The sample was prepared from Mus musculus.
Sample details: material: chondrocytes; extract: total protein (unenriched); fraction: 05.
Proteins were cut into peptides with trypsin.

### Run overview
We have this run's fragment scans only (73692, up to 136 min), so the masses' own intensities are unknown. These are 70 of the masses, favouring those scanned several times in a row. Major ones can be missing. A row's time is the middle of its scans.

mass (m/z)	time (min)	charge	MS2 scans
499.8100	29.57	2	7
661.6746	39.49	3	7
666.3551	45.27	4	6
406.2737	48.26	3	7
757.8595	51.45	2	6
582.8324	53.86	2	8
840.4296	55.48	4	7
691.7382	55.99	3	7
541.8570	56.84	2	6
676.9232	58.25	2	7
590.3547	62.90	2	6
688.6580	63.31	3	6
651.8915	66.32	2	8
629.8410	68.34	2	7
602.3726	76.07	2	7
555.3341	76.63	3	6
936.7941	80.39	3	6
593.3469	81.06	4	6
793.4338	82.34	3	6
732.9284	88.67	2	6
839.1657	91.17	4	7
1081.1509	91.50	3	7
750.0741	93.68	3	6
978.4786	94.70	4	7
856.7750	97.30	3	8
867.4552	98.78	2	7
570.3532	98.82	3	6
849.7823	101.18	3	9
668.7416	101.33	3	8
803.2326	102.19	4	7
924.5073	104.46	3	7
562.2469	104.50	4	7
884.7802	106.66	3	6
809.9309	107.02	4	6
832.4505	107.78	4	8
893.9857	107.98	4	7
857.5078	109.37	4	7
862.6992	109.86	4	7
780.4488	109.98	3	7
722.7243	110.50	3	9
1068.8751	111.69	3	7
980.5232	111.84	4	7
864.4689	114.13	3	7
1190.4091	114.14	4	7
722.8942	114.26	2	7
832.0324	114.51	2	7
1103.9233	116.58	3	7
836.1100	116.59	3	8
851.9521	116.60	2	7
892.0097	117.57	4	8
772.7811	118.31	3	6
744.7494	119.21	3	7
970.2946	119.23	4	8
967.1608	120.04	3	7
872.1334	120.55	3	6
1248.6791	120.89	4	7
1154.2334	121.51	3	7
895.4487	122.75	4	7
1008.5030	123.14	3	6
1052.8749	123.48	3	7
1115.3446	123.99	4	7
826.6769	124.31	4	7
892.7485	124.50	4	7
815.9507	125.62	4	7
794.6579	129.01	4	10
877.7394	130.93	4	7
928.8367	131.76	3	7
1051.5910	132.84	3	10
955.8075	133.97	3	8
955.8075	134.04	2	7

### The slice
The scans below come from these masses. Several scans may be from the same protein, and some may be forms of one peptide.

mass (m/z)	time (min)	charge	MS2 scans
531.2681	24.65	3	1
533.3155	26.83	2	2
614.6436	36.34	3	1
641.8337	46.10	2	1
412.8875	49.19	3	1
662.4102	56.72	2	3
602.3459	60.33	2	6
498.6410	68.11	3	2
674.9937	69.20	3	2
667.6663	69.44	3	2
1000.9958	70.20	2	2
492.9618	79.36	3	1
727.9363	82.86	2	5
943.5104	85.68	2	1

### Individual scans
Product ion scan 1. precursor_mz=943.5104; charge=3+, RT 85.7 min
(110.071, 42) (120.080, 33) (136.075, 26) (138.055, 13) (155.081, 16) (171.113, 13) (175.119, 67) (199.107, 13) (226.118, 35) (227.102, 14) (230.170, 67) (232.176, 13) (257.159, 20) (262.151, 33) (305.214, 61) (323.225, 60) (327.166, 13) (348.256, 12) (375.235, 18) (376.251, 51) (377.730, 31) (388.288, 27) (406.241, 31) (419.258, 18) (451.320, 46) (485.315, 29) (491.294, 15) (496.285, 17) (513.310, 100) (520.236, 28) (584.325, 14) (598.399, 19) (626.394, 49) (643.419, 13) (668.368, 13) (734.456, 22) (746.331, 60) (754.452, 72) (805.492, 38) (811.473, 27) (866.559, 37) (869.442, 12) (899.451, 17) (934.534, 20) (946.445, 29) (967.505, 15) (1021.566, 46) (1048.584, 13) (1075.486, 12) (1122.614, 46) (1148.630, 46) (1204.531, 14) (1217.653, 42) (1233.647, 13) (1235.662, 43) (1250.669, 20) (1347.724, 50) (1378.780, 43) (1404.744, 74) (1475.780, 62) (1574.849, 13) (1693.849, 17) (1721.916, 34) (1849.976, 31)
Top hit: (tmtpro)-AHLQGPTGTSVAGPQTSEAFVITVR
Match confidence: 0.99
Protein: Chondroitin sulfate proteoglycan 4 (Cspg4, Q8VHY0)
Annotation:
110.071,immonium H
120.080,immonium F
155.081,int. GP
171.113,int. VA
175.119,y1
199.107,int. PT
226.118,int. PQ
257.159,b2^2
305.214,whole tag
327.166,int. PQT
348.256,a1
375.235,y3
376.251,b1
377.730,b4^2
406.241,b5^2
485.315,a2
496.285,b7-H2O^2
513.310,b2
584.325,b9^2
598.399,a3
626.394,b3
668.368,b11-H2O^2
734.456,y6
754.452,b4
805.492,y7
811.473,b5
934.534,y8
1021.566,y9
1048.584,b8-H2O
1122.614,y10
1233.647,y11-NH3
1250.669,y11
1347.724,y12
1404.744,y13
1475.780,y14
1574.849,y15

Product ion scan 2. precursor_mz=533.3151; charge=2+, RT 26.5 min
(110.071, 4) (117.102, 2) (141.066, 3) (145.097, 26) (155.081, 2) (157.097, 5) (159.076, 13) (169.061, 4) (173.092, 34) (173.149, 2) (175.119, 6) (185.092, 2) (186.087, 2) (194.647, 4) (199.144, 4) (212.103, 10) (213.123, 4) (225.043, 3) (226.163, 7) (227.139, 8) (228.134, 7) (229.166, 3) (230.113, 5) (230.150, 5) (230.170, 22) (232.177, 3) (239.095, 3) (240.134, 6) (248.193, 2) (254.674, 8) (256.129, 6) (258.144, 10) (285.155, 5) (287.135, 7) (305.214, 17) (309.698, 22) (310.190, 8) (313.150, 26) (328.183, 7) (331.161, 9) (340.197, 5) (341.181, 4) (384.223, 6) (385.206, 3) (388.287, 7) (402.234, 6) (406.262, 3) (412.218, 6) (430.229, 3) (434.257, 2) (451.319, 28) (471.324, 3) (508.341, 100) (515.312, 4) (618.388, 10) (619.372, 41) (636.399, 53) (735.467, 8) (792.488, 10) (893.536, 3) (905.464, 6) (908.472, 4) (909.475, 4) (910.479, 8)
Top hit: TATGVQGK(tmtpro)
Match confidence: 0.99
Protein: Rab GTPase-activating protein 1 (Rabgap1, A2AWA9)
Annotation:
141.066,int. TG-H2O
145.097,a2
155.081,b2-H2O
157.097,int. GV
159.076,int. TG
173.092,b2
186.087,int. QG
212.103,int. ATG-H2O
228.134,int. VQ
230.113,int. ATG
240.134,int. TGV-H2O
256.129,b3-H2O
258.144,int. TGV
285.155,int. GVQ
305.214,whole tag
313.150,b4-H2O
331.161,b4
402.234,a5
412.218,b5-H2O
430.229,b5
451.319,y1
508.341,y2
618.388,y3-H2O
619.372,y3-NH3
636.399,y3
735.467,y4
792.488,y5
893.536,y6

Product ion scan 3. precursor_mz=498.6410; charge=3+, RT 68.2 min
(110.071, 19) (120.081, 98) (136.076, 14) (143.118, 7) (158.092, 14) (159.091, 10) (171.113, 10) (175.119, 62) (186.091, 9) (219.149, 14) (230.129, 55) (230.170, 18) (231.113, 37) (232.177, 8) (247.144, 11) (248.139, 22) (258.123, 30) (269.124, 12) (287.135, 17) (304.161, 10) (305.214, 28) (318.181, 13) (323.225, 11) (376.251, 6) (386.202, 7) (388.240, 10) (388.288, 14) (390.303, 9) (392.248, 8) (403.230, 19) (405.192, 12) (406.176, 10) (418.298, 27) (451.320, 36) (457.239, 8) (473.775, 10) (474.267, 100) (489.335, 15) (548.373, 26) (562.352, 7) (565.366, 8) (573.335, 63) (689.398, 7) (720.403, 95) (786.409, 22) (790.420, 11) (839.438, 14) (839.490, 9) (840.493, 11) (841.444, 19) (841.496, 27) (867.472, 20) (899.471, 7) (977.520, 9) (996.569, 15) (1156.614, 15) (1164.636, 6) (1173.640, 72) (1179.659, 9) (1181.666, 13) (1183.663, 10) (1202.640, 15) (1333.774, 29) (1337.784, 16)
Top hit: (tmtpro)-LAWRDPK(tmtpro)
Match confidence: 0.90
Protein: Chondroitin sulfate proteoglycan 4 (Cspg4, Q8VHY0)
Annotation:
159.091,immonium W
305.214,whole tag
390.303,a1
418.298,b1
451.320,y1
473.775,b5^2
489.335,b2
548.373,y2

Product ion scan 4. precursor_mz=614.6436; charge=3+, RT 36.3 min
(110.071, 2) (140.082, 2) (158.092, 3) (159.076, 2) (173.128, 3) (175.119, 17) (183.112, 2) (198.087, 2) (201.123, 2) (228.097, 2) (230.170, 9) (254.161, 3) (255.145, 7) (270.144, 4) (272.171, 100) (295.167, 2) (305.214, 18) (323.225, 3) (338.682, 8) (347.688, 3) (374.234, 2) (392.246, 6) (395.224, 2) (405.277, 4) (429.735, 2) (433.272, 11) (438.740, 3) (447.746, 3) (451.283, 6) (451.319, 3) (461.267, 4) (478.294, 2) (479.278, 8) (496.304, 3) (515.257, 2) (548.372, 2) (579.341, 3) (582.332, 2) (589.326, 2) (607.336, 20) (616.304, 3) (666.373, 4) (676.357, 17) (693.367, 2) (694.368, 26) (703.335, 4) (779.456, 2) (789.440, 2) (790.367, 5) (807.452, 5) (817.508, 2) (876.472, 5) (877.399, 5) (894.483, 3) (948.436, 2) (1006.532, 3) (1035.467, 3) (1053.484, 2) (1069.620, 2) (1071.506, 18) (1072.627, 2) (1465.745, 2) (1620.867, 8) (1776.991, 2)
Top hit: (tmtpro)-SSQSLSASSSTGADPR
Match confidence: 0.99
Protein: Chondroitin sulfate proteoglycan 4 (Cspg4, Q8VHY0)
Annotation:
158.092,y1-NH3
159.076,int. SA
173.128,int. SL-CO
175.119,y1
183.112,int. SL-H2O
201.123,int. SL
254.161,y2-H2O
255.145,y2-NH3
272.171,y2
305.214,whole tag
392.246,b1
451.283,a2
461.267,b2-H2O
479.278,b2
515.257,y5
579.341,a3
589.326,b3-H2O
607.336,b3
616.304,y6
666.373,a4
676.357,b4-H2O
694.368,b4
703.335,y7
779.456,a5
789.440,b5-H2O
790.367,y8
807.452,b5
876.472,b6-H2O
877.399,y9
894.483,b6
948.436,y10
1035.467,y11

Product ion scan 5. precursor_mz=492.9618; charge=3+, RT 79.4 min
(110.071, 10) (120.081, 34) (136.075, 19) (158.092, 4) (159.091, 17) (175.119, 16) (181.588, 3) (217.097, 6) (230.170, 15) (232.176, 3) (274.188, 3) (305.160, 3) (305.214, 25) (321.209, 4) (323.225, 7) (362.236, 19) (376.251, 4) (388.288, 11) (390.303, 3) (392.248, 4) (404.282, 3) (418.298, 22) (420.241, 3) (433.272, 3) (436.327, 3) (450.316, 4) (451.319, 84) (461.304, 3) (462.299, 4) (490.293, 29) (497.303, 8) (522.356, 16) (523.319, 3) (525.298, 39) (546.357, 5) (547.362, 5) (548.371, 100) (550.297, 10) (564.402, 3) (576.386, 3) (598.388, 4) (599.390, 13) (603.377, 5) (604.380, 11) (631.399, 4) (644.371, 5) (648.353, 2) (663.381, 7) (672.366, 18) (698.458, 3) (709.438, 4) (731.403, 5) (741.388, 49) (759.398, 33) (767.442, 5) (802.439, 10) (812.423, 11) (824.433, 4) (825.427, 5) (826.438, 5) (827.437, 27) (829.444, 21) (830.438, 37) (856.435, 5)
Top hit: (tmtpro)-GYFSAVPK(tmtpro)
Match confidence: 0.99
Protein: Rab GTPase-activating protein 1 (Rabgap1, A2AWA9)
Annotation:
120.081,immonium F
136.075,immonium Y
305.214,whole tag
362.236,b1
451.319,y1
497.303,a2
525.298,b2
548.371,y2
644.371,a3
672.366,b3
731.403,a4
741.388,b4-H2O
759.398,b4
802.439,a5
812.423,b5-H2O
830.438,b5

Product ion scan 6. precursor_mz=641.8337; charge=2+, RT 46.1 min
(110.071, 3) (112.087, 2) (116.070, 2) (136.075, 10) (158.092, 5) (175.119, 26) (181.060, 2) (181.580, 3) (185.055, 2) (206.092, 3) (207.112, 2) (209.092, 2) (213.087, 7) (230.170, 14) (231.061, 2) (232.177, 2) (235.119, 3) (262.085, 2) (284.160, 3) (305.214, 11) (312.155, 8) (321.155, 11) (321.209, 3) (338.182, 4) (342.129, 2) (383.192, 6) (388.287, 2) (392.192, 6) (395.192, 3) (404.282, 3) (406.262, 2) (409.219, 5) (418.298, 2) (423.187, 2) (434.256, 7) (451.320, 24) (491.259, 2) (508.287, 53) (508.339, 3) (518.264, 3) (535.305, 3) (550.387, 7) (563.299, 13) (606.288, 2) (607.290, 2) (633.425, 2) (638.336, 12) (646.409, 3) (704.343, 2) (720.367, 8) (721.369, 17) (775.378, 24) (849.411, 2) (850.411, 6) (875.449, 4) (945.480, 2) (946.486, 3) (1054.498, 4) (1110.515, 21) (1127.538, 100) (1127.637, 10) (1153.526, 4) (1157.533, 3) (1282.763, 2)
Top hit: (tmtpro)-EEPDVAYR
Match confidence: 0.99
Protein: Chondroitin sulfate proteoglycan 4 (Cspg4, Q8VHY0)
Annotation:
112.087,immonium R-NH3
136.075,immonium Y
158.092,y1-NH3
175.119,y1
305.214,whole tag
312.155,int. PDV
321.155,y2-NH3
338.182,y2
342.129,int. EPD
383.192,int. PDVA
392.192,y3-NH3
406.262,a1
409.219,y3
434.256,b1
491.259,y4-NH3
508.287,y4
535.305,a2
563.299,b2
606.288,y5-NH3
720.367,y6
775.378,b4
849.411,y7
945.480,b6

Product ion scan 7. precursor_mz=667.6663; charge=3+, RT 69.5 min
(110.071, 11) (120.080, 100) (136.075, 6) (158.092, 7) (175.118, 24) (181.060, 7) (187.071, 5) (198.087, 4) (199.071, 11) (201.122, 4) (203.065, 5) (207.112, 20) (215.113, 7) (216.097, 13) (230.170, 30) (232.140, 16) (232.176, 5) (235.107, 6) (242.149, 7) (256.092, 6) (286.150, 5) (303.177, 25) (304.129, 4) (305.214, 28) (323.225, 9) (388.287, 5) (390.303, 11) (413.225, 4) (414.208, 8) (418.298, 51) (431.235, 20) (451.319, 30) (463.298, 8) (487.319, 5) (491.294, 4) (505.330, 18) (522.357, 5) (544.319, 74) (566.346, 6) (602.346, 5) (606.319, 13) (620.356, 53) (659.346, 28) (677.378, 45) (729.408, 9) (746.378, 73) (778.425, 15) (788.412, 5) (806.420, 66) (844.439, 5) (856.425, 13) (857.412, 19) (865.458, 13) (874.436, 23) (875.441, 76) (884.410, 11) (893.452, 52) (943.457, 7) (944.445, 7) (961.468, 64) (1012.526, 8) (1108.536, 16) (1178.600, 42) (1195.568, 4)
Top hit: (tmtpro)-LSDGESFSQSDLQAGR
Match confidence: 0.99
Protein: Chondroitin sulfate proteoglycan 4 (Cspg4, Q8VHY0)
Annotation:
120.080,immonium F
158.092,y1-NH3
175.118,y1
187.071,int. GE
198.087,int. SQ-H2O
203.065,int. SD
207.112,int. SF-CO
215.113,y2-NH3
216.097,int. SQ
232.140,y2
235.107,int. SF
242.149,int. LQ
286.150,y3-NH3
303.177,y3
305.214,whole tag
390.303,a1
413.225,y4-H2O
414.208,y4-NH3
418.298,b1
431.235,y4
487.319,b2-H2O
505.330,b2
544.319,y5
602.346,b3-H2O
620.356,b3
659.346,y6
677.378,b4
746.378,y7
778.425,a5
788.412,b5-H2O
806.420,b5
856.425,y8-H2O
857.412,y8-NH3
865.458,a6
874.436,y8
875.441,b6-H2O
893.452,b6
943.457,y9-H2O
944.445,y9-NH3
961.468,y9
1108.536,y10
1195.568,y11

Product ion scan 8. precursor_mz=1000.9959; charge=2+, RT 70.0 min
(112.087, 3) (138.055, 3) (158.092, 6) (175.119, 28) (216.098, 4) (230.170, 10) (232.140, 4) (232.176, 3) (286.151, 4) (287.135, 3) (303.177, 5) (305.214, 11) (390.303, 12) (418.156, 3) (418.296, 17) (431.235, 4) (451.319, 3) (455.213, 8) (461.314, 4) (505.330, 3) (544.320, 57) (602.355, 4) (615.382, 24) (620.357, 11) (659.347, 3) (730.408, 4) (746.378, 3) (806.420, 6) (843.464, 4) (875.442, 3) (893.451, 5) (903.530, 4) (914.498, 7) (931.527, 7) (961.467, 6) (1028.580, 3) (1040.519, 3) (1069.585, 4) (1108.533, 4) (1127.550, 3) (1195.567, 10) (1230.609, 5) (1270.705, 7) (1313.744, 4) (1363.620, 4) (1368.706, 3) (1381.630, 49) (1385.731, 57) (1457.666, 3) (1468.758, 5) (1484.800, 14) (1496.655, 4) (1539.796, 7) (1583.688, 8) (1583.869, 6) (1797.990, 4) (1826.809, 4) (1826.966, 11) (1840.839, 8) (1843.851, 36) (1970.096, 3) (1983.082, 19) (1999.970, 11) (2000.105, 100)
The same neutral mass as scan 7, in a different charge state and at about the same time. Shared peaks include scan 7's y3, y4, y5, y6, y7, y9, y10 and y11.
Top hit: (tmtpro)-LSDGESFSQSDLQAGR
Match confidence: 0.99
Protein: Chondroitin sulfate proteoglycan 4 (Cspg4, Q8VHY0)
Annotation:
112.087,immonium R-NH3
158.092,y1-NH3
175.119,y1
232.140,y2
286.151,y3-NH3
303.177,y3
305.214,whole tag
390.303,a1
418.156,int. SQSD
418.296,b1
431.235,y4
505.330,b2
544.320,y5
620.357,b3
659.347,y6
746.378,y7
806.420,b5
875.442,b6-H2O
893.451,b6
961.467,y9
1040.519,b7
1108.533,y10
1127.550,b8
1195.567,y11
1363.620,y13-H2O
1381.630,y13
1457.666,b11
1496.655,y14
1583.688,y15

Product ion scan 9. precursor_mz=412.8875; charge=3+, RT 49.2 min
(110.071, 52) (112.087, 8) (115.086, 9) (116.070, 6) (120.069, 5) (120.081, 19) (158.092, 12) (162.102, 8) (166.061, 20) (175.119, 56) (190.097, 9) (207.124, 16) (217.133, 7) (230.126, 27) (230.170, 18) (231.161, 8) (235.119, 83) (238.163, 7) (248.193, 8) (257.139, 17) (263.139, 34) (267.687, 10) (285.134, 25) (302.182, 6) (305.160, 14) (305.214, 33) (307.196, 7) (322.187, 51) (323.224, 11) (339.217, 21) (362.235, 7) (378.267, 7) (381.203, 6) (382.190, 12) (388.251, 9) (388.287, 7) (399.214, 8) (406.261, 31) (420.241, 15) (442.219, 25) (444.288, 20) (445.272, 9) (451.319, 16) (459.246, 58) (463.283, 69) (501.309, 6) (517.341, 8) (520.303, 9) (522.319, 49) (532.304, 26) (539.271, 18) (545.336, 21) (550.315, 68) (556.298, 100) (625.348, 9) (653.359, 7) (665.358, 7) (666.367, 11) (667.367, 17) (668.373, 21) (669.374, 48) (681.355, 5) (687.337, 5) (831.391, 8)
Top hit: (tmtpro)-TGSMPHFR
Match confidence: 0.99
Protein: Chondroitin sulfate proteoglycan 4 (Cspg4, Q8VHY0)
Annotation:
110.071,immonium H
112.087,immonium R-NH3
120.081,immonium F
158.092,y1-NH3
175.119,y1
207.124,int. PH-CO
230.126,y3^2
235.119,int. PH
257.139,int. HF-CO
285.134,int. HF
305.160,y2-NH3
305.214,whole tag
322.187,y2
378.267,a1
406.261,b1
442.219,y3-NH3
445.272,b2-H2O
459.246,y3
463.283,b2
522.319,a3
532.304,b3-H2O
539.271,y4-NH3
550.315,b3
556.298,y4
653.359,a4
681.355,b4
687.337,y5
831.391,y7

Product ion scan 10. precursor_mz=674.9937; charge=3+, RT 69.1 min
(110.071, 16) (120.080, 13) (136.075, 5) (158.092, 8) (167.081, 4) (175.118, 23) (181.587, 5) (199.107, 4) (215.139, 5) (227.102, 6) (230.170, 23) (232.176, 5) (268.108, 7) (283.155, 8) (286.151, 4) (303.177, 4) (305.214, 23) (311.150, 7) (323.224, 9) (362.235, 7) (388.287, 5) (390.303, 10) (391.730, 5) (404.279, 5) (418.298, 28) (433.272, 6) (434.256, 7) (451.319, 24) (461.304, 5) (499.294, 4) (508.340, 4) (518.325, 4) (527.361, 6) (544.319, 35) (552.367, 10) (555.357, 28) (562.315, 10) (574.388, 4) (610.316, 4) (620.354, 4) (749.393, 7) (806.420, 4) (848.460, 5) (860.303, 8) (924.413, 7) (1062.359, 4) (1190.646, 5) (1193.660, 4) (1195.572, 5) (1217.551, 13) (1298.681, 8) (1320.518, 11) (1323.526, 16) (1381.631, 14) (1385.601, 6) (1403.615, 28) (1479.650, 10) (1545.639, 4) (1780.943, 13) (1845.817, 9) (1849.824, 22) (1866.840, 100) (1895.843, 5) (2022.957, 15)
Top hit: (tmtpro)-LSDGESFSQSDLQAGR with a sodium ion in place of a proton (+21.982 Da); the site is not settled
Match confidence: 0.40
Protein: Chondroitin sulfate proteoglycan 4 (Cspg4, Q8VHY0), if the peptide is right
Annotation:
120.080,immonium F
158.092,y1-NH3
175.118,y1
286.151,y3-NH3
303.177,y3
305.214,whole tag
390.303,a1
418.298,b1
544.319,y5
620.354,b3
806.420,b5
1217.551,y11
1385.601,y13-H2O
1403.615,y13
1479.650,b11
2022.957,prec

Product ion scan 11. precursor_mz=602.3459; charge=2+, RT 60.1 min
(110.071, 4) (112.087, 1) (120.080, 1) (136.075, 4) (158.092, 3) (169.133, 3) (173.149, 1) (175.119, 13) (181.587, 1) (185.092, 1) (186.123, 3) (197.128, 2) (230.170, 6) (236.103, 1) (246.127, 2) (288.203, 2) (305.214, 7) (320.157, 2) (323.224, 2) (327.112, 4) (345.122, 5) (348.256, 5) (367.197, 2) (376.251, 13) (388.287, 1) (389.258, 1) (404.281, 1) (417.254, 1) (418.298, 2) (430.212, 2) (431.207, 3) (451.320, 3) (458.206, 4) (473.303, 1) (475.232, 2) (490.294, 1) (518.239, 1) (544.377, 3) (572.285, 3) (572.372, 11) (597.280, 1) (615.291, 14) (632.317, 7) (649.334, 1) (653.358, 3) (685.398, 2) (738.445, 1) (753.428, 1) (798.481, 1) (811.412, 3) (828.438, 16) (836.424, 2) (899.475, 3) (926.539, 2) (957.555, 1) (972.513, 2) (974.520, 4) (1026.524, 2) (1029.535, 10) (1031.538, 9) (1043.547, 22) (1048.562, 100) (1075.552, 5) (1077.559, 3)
Top hit: (tmtpro)-APVPSC(cam)LR
Match confidence: 0.99
Protein: Chondroitin sulfate proteoglycan 4 (Cspg4, Q8VHY0)
Annotation:
112.087,immonium R-NH3
158.092,y1-NH3
175.119,y1
288.203,y2
305.214,whole tag
327.112,int. PSC(cam)-H2O
345.122,int. PSC(cam)
348.256,a1
376.251,b1
431.207,y3-NH3
458.206,int. PSC(cam)L
473.303,b2
518.239,y4-NH3
544.377,a3
572.372,b3
615.291,y5-NH3
632.317,y5
738.445,b5-H2O
811.412,y7-NH3
828.438,y7

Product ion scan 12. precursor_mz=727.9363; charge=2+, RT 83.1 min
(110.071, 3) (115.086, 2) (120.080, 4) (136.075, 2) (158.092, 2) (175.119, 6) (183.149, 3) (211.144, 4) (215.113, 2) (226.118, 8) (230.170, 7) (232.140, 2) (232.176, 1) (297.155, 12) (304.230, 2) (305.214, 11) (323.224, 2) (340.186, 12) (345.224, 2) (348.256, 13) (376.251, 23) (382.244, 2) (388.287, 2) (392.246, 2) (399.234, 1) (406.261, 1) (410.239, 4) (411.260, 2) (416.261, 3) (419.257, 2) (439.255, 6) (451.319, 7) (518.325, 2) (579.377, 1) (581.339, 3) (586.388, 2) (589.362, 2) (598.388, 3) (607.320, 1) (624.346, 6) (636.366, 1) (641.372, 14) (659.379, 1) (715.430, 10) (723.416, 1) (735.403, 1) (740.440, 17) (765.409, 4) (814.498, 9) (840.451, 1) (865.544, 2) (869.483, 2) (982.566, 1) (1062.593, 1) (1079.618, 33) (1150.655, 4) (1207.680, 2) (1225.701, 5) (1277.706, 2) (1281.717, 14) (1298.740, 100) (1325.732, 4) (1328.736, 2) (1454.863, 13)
Top hit: (tmtpro)-APLEVPQALGR
Match confidence: 0.99
Protein: Chondroitin sulfate proteoglycan 4 (Cspg4, Q8VHY0)
Annotation:
158.092,y1-NH3
175.119,y1
215.113,y2-NH3
232.140,y2
297.155,int. PQA
305.214,whole tag
340.186,int. PLE
345.224,y3
348.256,a1
376.251,b1
399.234,y4-NH3
410.239,int. PQAL
416.261,y4
439.255,int. PLEV
586.388,b3
624.346,y6-NH3
641.372,y6
715.430,b4
723.416,y7-NH3
740.440,y7
814.498,b5
869.483,y8
982.566,y9
1062.593,y10-NH3
1079.618,y10
1454.863,prec

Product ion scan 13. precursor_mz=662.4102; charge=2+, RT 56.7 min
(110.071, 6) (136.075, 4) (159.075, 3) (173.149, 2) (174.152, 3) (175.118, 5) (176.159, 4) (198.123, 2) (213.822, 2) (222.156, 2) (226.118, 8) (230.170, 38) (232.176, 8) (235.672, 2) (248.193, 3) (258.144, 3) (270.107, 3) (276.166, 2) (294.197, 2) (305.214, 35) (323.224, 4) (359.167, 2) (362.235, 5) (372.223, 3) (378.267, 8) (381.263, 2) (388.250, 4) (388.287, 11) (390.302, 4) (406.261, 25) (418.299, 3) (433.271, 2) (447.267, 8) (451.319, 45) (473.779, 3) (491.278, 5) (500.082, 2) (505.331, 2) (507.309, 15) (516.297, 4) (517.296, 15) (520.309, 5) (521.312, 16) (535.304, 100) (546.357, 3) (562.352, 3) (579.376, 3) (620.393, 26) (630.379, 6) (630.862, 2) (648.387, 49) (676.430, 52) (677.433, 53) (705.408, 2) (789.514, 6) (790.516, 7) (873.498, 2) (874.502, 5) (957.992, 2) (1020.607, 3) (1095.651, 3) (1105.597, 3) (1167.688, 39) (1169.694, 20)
Top hit: (tmtpro)-TEIPAGK(tmtpro)
Match confidence: 0.35
Competing matches: (tmtpro)-TEIAPGK(tmtpro) - 0.25
Annotation under the best match:
226.118,int. PAG
305.214,whole tag
378.267,a1
406.261,b1
451.319,y1
507.309,a2
517.296,b2-H2O
535.304,b2
562.352,y3-NH3
579.376,y3
620.393,a3
630.379,b3-H2O
648.387,b3
676.430,y4
789.514,y5
873.498,b6

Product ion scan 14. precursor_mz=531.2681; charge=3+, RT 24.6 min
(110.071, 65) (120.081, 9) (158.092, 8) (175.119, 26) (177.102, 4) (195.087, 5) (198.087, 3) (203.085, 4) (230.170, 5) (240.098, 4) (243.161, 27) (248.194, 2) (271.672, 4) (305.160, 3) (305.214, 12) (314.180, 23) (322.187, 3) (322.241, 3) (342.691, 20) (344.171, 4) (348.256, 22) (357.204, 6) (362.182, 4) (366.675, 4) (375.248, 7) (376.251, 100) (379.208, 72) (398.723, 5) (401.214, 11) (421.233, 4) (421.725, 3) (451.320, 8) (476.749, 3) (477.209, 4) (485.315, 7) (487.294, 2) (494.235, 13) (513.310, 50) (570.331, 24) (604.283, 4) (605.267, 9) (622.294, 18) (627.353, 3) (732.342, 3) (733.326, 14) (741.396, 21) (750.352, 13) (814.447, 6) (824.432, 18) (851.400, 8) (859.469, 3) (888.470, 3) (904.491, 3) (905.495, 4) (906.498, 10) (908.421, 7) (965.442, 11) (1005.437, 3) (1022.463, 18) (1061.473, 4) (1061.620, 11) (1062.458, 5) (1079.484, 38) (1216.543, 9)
Top hit: (tmtpro)-AHGGGGTQQDGFR
Match confidence: 0.99
Protein: Chondroitin sulfate proteoglycan 4 (Cspg4, Q8VHY0)
Annotation:
110.071,immonium H
120.081,immonium F
158.092,y1-NH3
175.119,y1
195.087,int. HG
305.160,y2-NH3
305.214,whole tag
314.180,b4^2
322.187,y2
342.691,b5^2
348.256,a1
362.182,y3-NH3
366.675,y6-H2O^2
376.251,b1
379.208,y3
421.725,b7^2
476.749,b8-H2O^2
477.209,y4-NH3
485.315,a2
494.235,y4
513.310,b2
570.331,b3
604.283,y5-H2O
605.267,y5-NH3
622.294,y5
627.353,b4
732.342,y6-H2O
733.326,y6-NH3
741.396,b6
750.352,y6
824.432,b7-H2O
851.400,y7
908.421,y8
965.442,y9
1005.437,y10-NH3
1022.463,y10
1061.473,y11-H2O
1062.458,y11-NH3
1079.484,y11
1216.543,y12

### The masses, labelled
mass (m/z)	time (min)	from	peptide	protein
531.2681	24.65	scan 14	(tmtpro)-AHGGGGTQQDGFR	Cspg4
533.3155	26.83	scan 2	TATGVQGK(tmtpro)	Rabgap1
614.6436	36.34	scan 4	(tmtpro)-SSQSLSASSSTGADPR	Cspg4
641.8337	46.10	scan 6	(tmtpro)-EEPDVAYR	Cspg4
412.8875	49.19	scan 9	(tmtpro)-TGSMPHFR	Cspg4
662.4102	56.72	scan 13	(tmtpro)-TEIPAGK(tmtpro) (only a guess)	-
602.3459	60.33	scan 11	(tmtpro)-APVPSC(cam)LR	Cspg4
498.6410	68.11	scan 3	(tmtpro)-LAWRDPK(tmtpro)	Cspg4
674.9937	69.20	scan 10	(tmtpro)-LSDGESFSQSDLQAGR with a sodium ion in place of a proton (+21.982 Da) (unlocalised) (only a guess)	Cspg4, if the peptide is right
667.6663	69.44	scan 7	(tmtpro)-LSDGESFSQSDLQAGR	Cspg4
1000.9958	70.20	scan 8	(tmtpro)-LSDGESFSQSDLQAGR	Cspg4
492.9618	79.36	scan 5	(tmtpro)-GYFSAVPK(tmtpro)	Rabgap1
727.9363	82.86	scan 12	(tmtpro)-APLEVPQALGR	Cspg4
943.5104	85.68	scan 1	(tmtpro)-AHLQGPTGTSVAGPQTSEAFVITVR	Cspg4

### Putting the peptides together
- Scans 1, 3, 4, 6, 7, 8, 9, 11, 12 and 14: 9 peptides of Chondroitin sulfate proteoglycan 4 (Cspg4, Q8VHY0). These scans cover residues 529-536, 846-861, 950-956, 1606-1621, 1792-1804, 1807-1831, 1953-1963, 1978-1985 and 2082-2089 of its 2327 residues. Scan 10 may belong here too.
- Scans 2 and 5: 2 peptides of Rab GTPase-activating protein 1 (Rabgap1, A2AWA9). These scans cover residues 300-307 and 1054-1061 of its 1064 residues.